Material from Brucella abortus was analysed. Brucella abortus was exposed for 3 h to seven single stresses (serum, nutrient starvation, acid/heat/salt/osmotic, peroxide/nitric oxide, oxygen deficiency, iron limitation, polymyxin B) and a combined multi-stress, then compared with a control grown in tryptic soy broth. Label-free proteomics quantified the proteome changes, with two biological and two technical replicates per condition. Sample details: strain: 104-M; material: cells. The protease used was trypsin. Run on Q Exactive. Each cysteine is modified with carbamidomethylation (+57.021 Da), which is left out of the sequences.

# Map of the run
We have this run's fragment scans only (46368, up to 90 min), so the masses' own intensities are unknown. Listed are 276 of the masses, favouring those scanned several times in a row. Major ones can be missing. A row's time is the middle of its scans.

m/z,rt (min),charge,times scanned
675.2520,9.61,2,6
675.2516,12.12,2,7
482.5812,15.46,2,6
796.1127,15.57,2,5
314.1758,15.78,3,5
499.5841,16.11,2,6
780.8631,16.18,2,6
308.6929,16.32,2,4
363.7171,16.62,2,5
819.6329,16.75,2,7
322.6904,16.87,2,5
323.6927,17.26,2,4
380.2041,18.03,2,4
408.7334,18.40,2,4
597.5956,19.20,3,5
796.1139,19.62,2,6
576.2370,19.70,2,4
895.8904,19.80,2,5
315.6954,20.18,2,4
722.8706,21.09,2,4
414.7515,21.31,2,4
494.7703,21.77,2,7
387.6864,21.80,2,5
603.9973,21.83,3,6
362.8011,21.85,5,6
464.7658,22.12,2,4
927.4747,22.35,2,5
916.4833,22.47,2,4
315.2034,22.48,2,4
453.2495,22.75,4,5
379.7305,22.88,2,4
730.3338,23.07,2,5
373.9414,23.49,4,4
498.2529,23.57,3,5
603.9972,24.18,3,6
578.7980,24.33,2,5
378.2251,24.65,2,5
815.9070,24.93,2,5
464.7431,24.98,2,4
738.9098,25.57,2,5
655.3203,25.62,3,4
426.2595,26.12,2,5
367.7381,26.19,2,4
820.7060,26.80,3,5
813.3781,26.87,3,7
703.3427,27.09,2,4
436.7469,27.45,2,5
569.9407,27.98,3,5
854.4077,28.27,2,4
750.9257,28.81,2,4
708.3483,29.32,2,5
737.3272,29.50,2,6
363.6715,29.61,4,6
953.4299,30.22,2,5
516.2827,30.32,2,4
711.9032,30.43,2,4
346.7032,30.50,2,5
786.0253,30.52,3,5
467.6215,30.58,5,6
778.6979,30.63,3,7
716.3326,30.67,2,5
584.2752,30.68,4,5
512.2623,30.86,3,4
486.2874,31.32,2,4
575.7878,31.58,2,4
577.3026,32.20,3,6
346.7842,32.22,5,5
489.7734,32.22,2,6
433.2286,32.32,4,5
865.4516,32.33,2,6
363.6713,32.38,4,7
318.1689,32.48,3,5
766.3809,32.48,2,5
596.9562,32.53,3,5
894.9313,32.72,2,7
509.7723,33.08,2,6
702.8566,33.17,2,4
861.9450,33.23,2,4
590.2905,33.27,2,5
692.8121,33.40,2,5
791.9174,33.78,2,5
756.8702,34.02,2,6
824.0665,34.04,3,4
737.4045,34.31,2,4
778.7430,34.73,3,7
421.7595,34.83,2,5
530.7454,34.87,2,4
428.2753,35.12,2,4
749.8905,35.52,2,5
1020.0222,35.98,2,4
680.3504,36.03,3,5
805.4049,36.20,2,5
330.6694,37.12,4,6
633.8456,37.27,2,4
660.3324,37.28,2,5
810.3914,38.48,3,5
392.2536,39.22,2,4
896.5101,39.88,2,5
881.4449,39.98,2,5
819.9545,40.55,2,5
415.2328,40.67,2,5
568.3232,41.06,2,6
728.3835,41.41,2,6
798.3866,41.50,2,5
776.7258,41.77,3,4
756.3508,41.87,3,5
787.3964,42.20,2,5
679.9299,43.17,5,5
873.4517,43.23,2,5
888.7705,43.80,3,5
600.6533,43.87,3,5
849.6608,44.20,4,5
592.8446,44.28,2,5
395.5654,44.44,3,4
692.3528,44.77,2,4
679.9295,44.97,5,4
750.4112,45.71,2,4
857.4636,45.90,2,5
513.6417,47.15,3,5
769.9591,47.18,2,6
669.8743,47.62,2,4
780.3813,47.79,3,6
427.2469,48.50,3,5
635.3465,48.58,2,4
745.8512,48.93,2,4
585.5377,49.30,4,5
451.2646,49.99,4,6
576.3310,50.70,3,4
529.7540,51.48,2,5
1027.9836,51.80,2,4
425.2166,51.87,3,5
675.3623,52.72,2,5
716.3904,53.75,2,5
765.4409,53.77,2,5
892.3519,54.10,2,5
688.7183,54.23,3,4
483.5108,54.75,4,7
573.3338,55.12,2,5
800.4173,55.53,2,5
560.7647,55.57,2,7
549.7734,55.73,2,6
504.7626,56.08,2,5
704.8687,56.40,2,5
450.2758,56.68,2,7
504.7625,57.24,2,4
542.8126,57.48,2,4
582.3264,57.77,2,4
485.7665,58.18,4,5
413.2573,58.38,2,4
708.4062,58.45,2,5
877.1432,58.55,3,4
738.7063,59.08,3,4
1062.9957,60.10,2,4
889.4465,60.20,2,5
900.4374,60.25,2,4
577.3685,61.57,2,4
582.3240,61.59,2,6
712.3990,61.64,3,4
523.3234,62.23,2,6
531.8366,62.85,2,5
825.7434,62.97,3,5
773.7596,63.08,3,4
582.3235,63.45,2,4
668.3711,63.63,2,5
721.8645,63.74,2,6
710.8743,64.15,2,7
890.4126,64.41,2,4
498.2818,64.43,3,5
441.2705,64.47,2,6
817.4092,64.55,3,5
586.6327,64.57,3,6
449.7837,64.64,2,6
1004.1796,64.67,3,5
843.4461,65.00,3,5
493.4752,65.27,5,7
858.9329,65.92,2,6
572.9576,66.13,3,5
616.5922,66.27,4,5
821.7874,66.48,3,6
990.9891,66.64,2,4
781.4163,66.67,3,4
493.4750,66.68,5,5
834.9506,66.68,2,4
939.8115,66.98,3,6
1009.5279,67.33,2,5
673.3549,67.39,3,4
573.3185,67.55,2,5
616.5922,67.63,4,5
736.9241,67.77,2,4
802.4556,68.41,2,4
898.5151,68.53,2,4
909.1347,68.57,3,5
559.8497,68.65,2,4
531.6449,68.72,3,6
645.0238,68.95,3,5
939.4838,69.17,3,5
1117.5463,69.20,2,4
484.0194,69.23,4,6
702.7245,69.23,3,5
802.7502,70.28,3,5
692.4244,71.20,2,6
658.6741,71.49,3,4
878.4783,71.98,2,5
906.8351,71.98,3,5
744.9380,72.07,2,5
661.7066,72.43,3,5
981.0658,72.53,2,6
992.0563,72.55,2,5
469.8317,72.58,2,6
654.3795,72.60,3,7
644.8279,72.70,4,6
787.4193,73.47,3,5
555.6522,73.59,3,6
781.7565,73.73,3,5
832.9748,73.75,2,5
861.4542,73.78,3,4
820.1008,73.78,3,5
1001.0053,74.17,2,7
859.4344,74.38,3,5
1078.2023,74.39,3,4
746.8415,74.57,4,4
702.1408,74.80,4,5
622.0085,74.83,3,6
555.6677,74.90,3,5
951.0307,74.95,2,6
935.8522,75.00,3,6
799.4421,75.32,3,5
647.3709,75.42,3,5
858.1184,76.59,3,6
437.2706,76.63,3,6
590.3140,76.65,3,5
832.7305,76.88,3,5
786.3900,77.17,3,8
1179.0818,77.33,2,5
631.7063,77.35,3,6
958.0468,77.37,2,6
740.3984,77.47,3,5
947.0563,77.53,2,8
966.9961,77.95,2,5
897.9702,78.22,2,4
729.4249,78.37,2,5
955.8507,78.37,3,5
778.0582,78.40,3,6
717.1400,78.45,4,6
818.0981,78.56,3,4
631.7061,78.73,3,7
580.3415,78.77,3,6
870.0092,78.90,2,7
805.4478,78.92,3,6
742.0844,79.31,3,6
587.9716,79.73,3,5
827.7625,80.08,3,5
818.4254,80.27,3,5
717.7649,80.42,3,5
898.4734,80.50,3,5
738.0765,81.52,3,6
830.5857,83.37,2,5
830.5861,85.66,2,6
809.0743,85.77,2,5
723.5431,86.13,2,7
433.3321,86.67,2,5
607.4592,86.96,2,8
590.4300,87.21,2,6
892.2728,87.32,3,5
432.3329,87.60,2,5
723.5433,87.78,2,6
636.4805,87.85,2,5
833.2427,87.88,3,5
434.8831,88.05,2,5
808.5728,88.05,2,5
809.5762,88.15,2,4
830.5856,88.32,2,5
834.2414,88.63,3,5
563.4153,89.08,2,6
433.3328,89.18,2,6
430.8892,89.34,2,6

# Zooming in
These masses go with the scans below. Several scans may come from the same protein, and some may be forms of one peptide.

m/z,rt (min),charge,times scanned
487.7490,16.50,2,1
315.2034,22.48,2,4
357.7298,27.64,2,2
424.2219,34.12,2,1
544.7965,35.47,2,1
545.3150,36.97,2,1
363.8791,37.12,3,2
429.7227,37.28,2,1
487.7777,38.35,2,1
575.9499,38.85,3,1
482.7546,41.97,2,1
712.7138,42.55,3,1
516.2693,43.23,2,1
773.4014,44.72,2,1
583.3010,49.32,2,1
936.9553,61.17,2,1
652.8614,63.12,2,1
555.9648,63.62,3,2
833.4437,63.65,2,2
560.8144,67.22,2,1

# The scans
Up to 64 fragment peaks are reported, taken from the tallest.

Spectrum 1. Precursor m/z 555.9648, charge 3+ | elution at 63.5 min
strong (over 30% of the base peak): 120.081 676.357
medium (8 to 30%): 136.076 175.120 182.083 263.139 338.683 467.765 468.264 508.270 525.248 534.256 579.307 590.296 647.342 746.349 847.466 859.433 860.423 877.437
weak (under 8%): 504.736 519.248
Best hit: IGPHLEETIPAFWR
Estimated confidence: highly likely, 90%
Ion assignments:
- y1, 175.120
- y3, 508.270
- y4, 579.307
- y5, 676.357
- y5²⁺, 338.683
- b8, 877.437
- b8-H2O, 859.433
- F immonium, 120.081

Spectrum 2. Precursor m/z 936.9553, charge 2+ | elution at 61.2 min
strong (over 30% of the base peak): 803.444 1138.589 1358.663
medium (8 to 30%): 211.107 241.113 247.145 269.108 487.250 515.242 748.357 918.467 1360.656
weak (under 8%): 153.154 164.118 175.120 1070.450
Best hit: VFMHPDLDDPFIAAER
Estimated confidence: highly likely, 90%
Ion assignments:
- y1, 175.120
- y7, 803.444
- y8, 918.467
- y12, 1358.663
- y13²⁺, 748.357
- b2, 247.145
- b4, 515.242
- b9, 1070.450
- a4, 487.250
- int MH-CO, 241.113
- int MH, 269.108

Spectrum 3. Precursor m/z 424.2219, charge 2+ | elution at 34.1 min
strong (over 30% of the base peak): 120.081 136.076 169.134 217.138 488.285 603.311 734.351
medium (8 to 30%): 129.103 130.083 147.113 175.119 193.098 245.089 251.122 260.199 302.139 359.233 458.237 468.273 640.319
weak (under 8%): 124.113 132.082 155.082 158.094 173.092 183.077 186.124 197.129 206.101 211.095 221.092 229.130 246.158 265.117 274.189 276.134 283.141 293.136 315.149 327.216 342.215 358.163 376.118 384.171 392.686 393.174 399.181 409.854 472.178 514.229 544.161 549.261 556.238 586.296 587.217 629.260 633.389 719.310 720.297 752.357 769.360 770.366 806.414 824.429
Best hit: LMDELAR
Estimated confidence: almost certain, 99%
Ion assignments:
- y1, 175.119
- y2, 246.158
- y4, 488.285
- y5, 603.311
- y6, 734.351
- y1-NH3, 158.094
- y2-NH3, 229.130
- y3-NH3, 342.215
- a2, 217.138
- int DEL, 358.163
- int MDE, 376.118

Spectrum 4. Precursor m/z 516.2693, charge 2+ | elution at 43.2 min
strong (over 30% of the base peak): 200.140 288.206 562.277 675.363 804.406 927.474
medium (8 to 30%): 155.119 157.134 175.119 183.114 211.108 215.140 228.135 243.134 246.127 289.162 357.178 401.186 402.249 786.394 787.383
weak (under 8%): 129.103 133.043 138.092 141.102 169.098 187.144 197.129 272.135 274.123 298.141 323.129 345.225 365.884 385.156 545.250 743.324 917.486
Best hit: NLELCINR
Estimated confidence: almost certain, 99%
Ion assignments:
- y1, 175.119
- y2, 289.162
- y3, 402.249
- y4, 562.277
- y5, 675.363
- y6, 804.406
- y7, 917.486
- b2, 228.135
- b3, 357.178
- y2-NH3, 272.135
- y4-NH3, 545.250
- y6-H2O, 786.394
- y6-NH3, 787.383
- b2-NH3, 211.108
- a2, 200.140
- int LE-CO, 215.140
- int LE, 243.134
- int LC-CO, 246.127
- int LC, 274.123
- C(cam) immonium, 133.043

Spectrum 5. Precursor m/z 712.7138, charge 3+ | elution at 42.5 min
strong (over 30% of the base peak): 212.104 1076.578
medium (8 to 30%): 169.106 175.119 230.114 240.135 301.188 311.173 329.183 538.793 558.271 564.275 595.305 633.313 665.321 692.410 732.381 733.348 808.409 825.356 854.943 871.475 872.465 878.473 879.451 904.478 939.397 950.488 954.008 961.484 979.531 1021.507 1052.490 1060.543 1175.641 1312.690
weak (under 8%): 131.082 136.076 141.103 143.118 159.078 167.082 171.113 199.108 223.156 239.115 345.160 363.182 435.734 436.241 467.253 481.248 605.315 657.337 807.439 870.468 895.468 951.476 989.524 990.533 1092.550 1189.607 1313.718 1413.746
Best hit: ASAVVGTHTHVPTADYQILR
Estimated confidence: almost certain, 99%
Ion assignments:
- y1, 175.119
- y5, 692.410
- y6, 807.439
- y7, 878.473
- y8, 979.531
- y9, 1076.578
- y9²⁺, 538.793
- y10, 1175.641
- y11, 1312.690
- y12, 1413.746
- y15²⁺, 854.943
- y16²⁺, 904.478
- y17²⁺, 954.008
- y18²⁺, 989.524
- b2, 159.078
- b3, 230.114
- b4, 329.183
- b10, 961.484
- b10²⁺, 481.248
- b11, 1060.543
- y16-H2O²⁺, 895.468
- b3-H2O, 212.104
- b4-H2O, 311.173
- a2, 131.082
- a4, 301.188
- int AV-CO, 143.118
- int AV, 171.113
- int PT, 199.108
- int TH, 239.115
- Y immonium, 136.076

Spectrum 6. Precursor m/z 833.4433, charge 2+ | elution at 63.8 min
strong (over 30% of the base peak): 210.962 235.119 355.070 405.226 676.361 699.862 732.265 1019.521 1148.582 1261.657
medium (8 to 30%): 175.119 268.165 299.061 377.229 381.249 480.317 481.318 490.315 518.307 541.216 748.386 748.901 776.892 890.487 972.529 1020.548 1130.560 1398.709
Best hit: IGPHLEETIPAFWR
Estimated confidence: almost certain, 99%
Ion assignments:
- y1, 175.119
- y5, 676.361
- y7, 890.487
- y8, 1019.521
- y9, 1148.582
- y10, 1261.657
- y11, 1398.709
- y11²⁺, 699.862
- y12²⁺, 748.386
- y13²⁺, 776.892
- b3, 268.165
- b4, 405.226
- b5, 518.307
- y9-H2O, 1130.560
- a4, 377.229
- a5, 490.315
- int PH, 235.119

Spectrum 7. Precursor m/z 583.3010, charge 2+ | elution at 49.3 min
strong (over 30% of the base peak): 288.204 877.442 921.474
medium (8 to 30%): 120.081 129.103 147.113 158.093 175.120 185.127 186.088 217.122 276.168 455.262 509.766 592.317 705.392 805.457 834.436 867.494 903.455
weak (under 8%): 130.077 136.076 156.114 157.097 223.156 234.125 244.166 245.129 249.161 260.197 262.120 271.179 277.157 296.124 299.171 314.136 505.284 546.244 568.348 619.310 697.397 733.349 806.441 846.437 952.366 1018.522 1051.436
Best hit: FPSELSGGMIK
Estimated confidence: almost certain, 99%
Ion assignments:
- y1, 147.113
- y2, 260.197
- y5, 505.284
- y6, 592.317
- y7, 705.392
- y8, 834.436
- y9, 921.474
- y10, 1018.522
- y10²⁺, 509.766
- b2, 245.129
- y1-H2O, 129.103
- y9-H2O, 903.455
- int PSE-H2O, 296.124
- int PSE, 314.136
- F immonium, 120.081

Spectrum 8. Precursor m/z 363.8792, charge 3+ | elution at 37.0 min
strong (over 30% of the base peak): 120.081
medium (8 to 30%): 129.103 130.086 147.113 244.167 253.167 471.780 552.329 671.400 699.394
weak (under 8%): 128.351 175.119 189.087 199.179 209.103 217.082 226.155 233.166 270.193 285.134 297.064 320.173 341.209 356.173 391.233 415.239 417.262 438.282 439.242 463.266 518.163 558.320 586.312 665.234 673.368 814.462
Best hit: FLRPANFPK
Estimated confidence: almost certain, 99%
Ion assignments:
- y1, 147.113
- y2, 244.167
- y3, 391.233
- y6, 673.368
- y7²⁺, 415.239
- y8²⁺, 471.780
- b3, 417.262
- b6, 699.394
- y1-H2O, 129.103
- y1-NH3, 130.086
- y2-H2O, 226.155
- y8-NH3²⁺, 463.266
- a2, 233.166
- a6, 671.400
- int LR, 270.193
- int LRPA, 438.282
- int RPAN, 439.242
- F immonium, 120.081

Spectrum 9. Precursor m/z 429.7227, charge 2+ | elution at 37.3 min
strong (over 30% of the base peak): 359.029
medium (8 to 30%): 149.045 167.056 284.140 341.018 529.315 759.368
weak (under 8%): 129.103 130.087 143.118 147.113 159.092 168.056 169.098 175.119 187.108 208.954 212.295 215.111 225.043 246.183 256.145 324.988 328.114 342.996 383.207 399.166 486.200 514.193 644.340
Best hit: VDDPWVK
Estimated confidence: almost certain, 99%
Ion assignments:
- y1, 147.113
- y2, 246.183
- y4, 529.315
- y5, 644.340
- y6, 759.368
- y1-H2O, 129.103
- y1-NH3, 130.087
- a2, 187.108
- W immonium, 159.092

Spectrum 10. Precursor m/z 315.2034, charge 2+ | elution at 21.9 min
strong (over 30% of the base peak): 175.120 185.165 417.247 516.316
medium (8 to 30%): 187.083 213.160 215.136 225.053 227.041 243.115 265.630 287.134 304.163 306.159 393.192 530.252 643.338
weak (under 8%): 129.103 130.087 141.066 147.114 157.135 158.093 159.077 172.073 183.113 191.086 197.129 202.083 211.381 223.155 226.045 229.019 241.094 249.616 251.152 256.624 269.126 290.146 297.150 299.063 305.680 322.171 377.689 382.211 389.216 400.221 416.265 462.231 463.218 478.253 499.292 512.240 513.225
Best hit: none found

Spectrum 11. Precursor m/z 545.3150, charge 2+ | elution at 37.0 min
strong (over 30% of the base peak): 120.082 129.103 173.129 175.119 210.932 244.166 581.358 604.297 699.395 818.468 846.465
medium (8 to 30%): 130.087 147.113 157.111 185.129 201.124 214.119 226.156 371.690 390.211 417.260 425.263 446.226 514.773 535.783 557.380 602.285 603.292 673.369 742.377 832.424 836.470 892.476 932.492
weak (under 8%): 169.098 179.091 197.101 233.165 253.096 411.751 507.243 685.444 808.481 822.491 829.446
Same neutral mass as scan 8, in a different charge state and at about the same time. Recurring here: that scan's b3, b6, y1, y2 and y6.
Best hit: FLRPANFPK
Estimated confidence: almost certain, 98%
Ion assignments:
- y1, 147.113
- y2, 244.166
- y6, 673.369
- b3, 417.260
- b6, 699.395
- b7, 846.465
- y1-H2O, 129.103
- y1-NH3, 130.087
- y2-H2O, 226.156
- b7-NH3, 829.446
- a2, 233.165
- a7, 818.468
- F immonium, 120.082

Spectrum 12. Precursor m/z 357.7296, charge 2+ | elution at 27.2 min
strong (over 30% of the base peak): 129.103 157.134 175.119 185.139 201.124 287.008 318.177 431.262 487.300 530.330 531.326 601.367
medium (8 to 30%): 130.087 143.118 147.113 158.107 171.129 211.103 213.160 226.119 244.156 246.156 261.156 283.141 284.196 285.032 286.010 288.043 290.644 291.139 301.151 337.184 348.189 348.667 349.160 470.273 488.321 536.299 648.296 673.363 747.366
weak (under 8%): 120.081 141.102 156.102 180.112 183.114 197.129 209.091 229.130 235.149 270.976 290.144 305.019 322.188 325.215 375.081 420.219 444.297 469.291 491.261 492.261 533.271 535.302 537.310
Best hit: IAVLGNK
Estimated confidence: almost certain, 99%
Ion assignments:
- y1, 147.113
- y2, 261.156
- y3, 318.177
- y4, 431.262
- y5, 530.330
- y6, 601.367
- b3, 284.196
- y1-H2O, 129.103
- y1-NH3, 130.087
- y3-NH3, 301.151
- a2, 157.134

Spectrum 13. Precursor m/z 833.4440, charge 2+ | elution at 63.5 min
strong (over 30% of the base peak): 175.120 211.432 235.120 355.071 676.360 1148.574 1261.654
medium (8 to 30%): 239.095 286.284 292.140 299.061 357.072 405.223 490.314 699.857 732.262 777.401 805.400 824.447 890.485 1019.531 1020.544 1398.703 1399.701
The same precursor as scan 6 and at about the same time. The peaks in common include scan 6's y1, y5, y7, y8, y9, y10, y11 and y11²⁺.
Best hit: IGPHLEETIPAFWR
Estimated confidence: almost certain, 99%
Ion assignments:
- y1, 175.120
- y5, 676.360
- y7, 890.485
- y8, 1019.531
- y9, 1148.574
- y10, 1261.654
- y11, 1398.703
- y11²⁺, 699.857
- b4, 405.223
- precursor-H2O²⁺, 824.447
- int PH, 235.120
- int GPH, 292.140
- y11 iso1, 1399.701

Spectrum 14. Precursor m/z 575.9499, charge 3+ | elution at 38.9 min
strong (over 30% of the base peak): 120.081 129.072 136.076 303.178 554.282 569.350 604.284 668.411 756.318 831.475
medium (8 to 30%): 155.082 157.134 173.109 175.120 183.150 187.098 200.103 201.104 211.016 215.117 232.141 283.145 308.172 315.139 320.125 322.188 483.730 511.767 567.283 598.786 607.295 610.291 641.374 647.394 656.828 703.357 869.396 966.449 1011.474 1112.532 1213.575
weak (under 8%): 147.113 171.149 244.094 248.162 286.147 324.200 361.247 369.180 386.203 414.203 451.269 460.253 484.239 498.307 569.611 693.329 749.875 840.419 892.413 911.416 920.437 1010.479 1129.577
Best hit: AGADVVTTGNHVWDQR
Estimated confidence: almost certain, 99%
Ion assignments:
- y1, 175.120
- y2, 303.178
- y4, 604.284
- y5, 703.357
- y6, 840.419
- y8, 1011.474
- y9, 1112.532
- y10, 1213.575
- y10²⁺, 607.295
- y11²⁺, 656.828
- b3, 200.103
- b5, 414.203
- y2-NH3, 286.147
- y10-NH3²⁺, 598.786
- b10-NH3, 869.396
- a5, 386.203
- int GAD, 244.094

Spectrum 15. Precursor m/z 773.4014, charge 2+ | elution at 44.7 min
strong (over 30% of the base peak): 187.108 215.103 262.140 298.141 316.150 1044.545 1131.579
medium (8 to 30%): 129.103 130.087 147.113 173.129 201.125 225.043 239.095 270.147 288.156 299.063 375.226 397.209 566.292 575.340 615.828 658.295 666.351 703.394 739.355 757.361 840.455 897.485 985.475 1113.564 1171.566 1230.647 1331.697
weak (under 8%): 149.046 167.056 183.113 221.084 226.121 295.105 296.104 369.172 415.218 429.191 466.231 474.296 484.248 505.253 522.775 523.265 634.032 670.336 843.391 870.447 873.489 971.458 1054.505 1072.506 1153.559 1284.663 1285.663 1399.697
Best hit: DVTVSFGHQTVLDK
Estimated confidence: almost certain, 99%
Ion assignments:
- y1, 147.113
- y2, 262.140
- y3, 375.226
- y4, 474.296
- y5, 575.340
- y6, 703.394
- y7, 840.455
- y8, 897.485
- y9, 1044.545
- y9²⁺, 522.775
- y10, 1131.579
- y10²⁺, 566.292
- y11, 1230.647
- y11²⁺, 615.828
- y12, 1331.697
- y12²⁺, 666.351
- b2, 215.103
- b3, 316.150
- b4, 415.218
- b8, 843.391
- b9, 971.458
- b10, 1072.506
- b11, 1171.566
- b12, 1284.663
- b13, 1399.697
- y1-H2O, 129.103
- y1-NH3, 130.087
- y10-H2O, 1113.564
- b3-H2O, 298.141
- b4-H2O, 397.209
- b5-H2O, 484.248
- b10-H2O, 1054.505
- b11-H2O, 1153.559
- a2, 187.108
- a3, 288.156
- int VT-CO, 173.129
- int VT-H2O, 183.113
- int VT, 201.125
- int SFGH, 429.191
- b12 iso1, 1285.663

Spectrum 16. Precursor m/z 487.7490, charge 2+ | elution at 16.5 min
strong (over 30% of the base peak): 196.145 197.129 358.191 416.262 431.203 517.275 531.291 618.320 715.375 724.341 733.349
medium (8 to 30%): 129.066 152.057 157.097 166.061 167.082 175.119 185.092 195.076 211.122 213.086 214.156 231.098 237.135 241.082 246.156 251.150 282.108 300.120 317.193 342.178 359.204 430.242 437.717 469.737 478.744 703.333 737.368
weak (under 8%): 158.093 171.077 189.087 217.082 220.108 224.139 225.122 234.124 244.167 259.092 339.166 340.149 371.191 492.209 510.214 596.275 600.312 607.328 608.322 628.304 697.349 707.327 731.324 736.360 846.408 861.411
Best hit: QIDTSAPSR
Estimated confidence: almost certain, 99%
Ion assignments:
- y1, 175.119
- y3, 359.204
- y4, 430.242
- y5, 517.275
- y6, 618.320
- y7, 733.349
- y1-NH3, 158.093
- y3-NH3, 342.178
- y6-H2O, 600.312
- b2-H2O, 224.139
- b2-NH3, 225.122
- b3-H2O, 339.166
- b3-NH3, 340.149
- a2, 214.156
- precursor-H2O²⁺, 478.744
Likely co-fragmented peptide: EEPSDVAAR (2+, m/z 487.23): y2 246.156, b2 259.092, y3 317.193, y4 416.262, y5 531.291, y7 715.375

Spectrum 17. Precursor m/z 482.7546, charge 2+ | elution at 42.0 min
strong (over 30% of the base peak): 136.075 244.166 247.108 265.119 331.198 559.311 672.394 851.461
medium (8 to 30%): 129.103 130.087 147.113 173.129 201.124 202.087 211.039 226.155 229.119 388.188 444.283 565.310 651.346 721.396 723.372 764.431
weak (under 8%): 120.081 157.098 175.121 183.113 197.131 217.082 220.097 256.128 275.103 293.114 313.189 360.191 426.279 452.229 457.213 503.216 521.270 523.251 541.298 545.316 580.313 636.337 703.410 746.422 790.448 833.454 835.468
Best hit: EYLDLSPK
Estimated confidence: almost certain, 99%
Ion assignments:
- y1, 147.113
- y2, 244.166
- y3, 331.198
- y4, 444.283
- y5, 559.311
- y6, 672.394
- b2, 293.114
- y1-H2O, 129.103
- y1-NH3, 130.087
- y2-H2O, 226.155
- y3-H2O, 313.189
- y5-H2O, 541.298
- b2-H2O, 275.103
- b3-H2O, 388.188
- b4-H2O, 503.216
- a2, 265.119
- int LS-CO, 173.129
- int LS-H2O, 183.113
- int LS, 201.124
- int LD, 229.119
- Y immonium, 136.075

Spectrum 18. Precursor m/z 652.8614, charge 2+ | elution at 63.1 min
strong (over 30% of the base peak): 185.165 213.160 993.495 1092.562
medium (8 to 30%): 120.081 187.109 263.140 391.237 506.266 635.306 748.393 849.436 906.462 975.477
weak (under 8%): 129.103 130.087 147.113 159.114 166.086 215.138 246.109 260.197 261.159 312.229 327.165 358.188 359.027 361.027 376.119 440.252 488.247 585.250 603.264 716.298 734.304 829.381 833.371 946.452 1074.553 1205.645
Best hit: VLVSGTIEDMLK
Estimated confidence: almost certain, 99%
Ion assignments:
- y1, 147.113
- y2, 260.197
- y3, 391.237
- y4, 506.266
- y5, 635.306
- y6, 748.393
- y7, 849.436
- y8, 906.462
- y9, 993.495
- y10, 1092.562
- y11, 1205.645
- b2, 213.160
- b3, 312.229
- y1-H2O, 129.103
- y1-NH3, 130.087
- y9-H2O, 975.477
- y10-H2O, 1074.553
- a2, 185.165
- int VS-CO, 159.114
- int VS, 187.109
- int TI, 215.138
- int SGT, 246.109
- int EDM, 376.119

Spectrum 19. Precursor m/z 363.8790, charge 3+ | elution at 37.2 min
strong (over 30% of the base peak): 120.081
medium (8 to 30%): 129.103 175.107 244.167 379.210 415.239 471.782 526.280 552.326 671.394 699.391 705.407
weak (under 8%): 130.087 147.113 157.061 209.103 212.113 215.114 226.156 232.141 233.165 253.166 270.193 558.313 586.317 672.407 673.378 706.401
The same neutral mass as scan 11, at another charge and at about the same time. The peaks in common include that scan's b6, y1 and y2.
Best hit: FLRPANFPK
Estimated confidence: almost certain, 99%
Ion assignments:
- y1, 147.113
- y2, 244.167
- y7²⁺, 415.239
- y8²⁺, 471.782
- b6, 699.391
- y1-H2O, 129.103
- y1-NH3, 130.087
- y2-H2O, 226.156
- a2, 233.165
- int LR, 270.193
- F immonium, 120.081

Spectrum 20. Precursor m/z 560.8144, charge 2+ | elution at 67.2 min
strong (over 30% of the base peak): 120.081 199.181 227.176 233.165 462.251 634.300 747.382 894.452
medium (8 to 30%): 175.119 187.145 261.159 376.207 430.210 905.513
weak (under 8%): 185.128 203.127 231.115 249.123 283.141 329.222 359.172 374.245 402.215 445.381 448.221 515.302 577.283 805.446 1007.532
Best hit: LLFLGDMVGR
Estimated confidence: almost certain, 99%
Ion assignments:
- y1, 175.119
- y4, 462.251
- y5, 577.283
- y6, 634.300
- y7, 747.382
- y8, 894.452
- y9, 1007.532
- b2, 227.176
- b3, 374.245
- a2, 199.181
- int MV, 231.115
- int LF-CO, 233.165
- int LF, 261.159
- F immonium, 120.081

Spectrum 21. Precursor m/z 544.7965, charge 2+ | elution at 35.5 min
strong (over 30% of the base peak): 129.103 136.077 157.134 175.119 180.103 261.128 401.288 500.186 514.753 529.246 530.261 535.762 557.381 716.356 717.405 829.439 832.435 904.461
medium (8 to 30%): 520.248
Best hit: none found

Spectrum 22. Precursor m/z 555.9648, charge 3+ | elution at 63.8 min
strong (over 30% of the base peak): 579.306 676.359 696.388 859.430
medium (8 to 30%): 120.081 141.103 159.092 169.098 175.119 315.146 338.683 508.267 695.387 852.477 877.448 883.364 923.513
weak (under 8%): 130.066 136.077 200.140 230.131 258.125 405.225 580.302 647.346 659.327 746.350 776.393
Same precursor as scan 1 and at about the same time. The peaks in common include that scan's b8, y1, y3, y4, y5 and y5²⁺.
Best hit: IGPHLEETIPAFWR
Estimated confidence: almost certain, 99%
Ion assignments:
- y1, 175.119
- y3, 508.267
- y4, 579.306
- y5, 676.359
- y5²⁺, 338.683
- b4, 405.225
- b6, 647.346
- b7, 776.393
- b8, 877.448
- y5-NH3, 659.327
- b8-H2O, 859.430
- int PA-CO, 141.103
- int PA, 169.098
- F immonium, 120.081
- W immonium, 159.092

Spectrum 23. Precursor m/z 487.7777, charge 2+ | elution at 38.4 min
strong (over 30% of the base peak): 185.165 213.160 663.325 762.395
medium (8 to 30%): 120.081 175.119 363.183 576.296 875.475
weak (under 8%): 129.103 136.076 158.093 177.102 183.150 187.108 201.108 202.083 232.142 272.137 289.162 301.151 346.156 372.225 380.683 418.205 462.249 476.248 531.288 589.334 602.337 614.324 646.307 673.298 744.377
Best hit: VLVSNVMGR
Estimated confidence: almost certain, 99%
Ion assignments:
- y1, 175.119
- y2, 232.142
- y3, 363.183
- y4, 462.249
- y5, 576.296
- y6, 663.325
- y7, 762.395
- y8, 875.475
- b2, 213.160
- y1-NH3, 158.093
- y3-NH3, 346.156
- y6-NH3, 646.307
- y7-H2O, 744.377
- a2, 185.165
- int VS, 187.108
- int SN, 202.083
- int VSN, 301.151

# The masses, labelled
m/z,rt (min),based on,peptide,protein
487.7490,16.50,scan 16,QIDTSAPSR,"ABC transporter, ATP-binding protein (Q57DA9)"
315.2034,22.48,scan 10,no label,-
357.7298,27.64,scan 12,IAVLGNK,"ABC transporter, ATP-binding protein (Q57DA9)"
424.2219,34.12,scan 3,LMDELAR,"ABC transporter, ATP-binding protein (Q57DA9)"
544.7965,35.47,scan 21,no label,-
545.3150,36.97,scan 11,FLRPANFPK,TIGR00282 family metallophosphoesterase (Q57BF8)
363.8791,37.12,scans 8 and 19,FLRPANFPK,TIGR00282 family metallophosphoesterase (Q57BF8)
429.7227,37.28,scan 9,VDDPWVK,"ABC transporter, ATP-binding protein (Q57DA9)"
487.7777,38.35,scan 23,VLVSNVMGR,TIGR00282 family metallophosphoesterase (Q57BF8)
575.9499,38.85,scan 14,AGADVVTTGNHVWDQR,TIGR00282 family metallophosphoesterase (Q57BF8)
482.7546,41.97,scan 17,EYLDLSPK,"ABC transporter, ATP-binding protein (Q57DA9)"
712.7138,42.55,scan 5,ASAVVGTHTHVPTADYQILR,TIGR00282 family metallophosphoesterase (Q57BF8)
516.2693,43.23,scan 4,NLELCINR,ftsA
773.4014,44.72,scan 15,DVTVSFGHQTVLDK,"ABC transporter, ATP-binding protein (Q57DA9)"
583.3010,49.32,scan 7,FPSELSGGMIK,"ABC transporter, ATP-binding protein (Q57DA9)"
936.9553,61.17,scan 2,VFMHPDLDDPFIAAER,TIGR00282 family metallophosphoesterase (Q57BF8)
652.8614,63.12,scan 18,VLVSGTIEDMLK,"ABC transporter, ATP-binding protein (Q57DA9)"
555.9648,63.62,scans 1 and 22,IGPHLEETIPAFWR,TIGR00282 family metallophosphoesterase (Q57BF8)
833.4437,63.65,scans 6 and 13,IGPHLEETIPAFWR,TIGR00282 family metallophosphoesterase (Q57BF8)
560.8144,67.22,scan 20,LLFLGDMVGR,TIGR00282 family metallophosphoesterase (Q57BF8)

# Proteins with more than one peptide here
- Scans 1, 2, 5, 6, 8, 11, 13, 14, 19, 20, 22 and 23: 7 peptides of TIGR00282 family metallophosphoesterase (BruAb1_1707, Q57BF8). These scans cover residues 3-12, 58-73, 85-93, 111-135, 172-191 and 261-274 of its 274 residues.
- Scans 3, 7, 9, 12, 15, 16, 17 and 18: 8 peptides of ABC transporter, ATP-binding protein (BruAb1_1025, Q57DA9). These scans cover residues 28-41, 127-141, 157-167, 231-237, 239-257 and 267-275 of its 285 residues.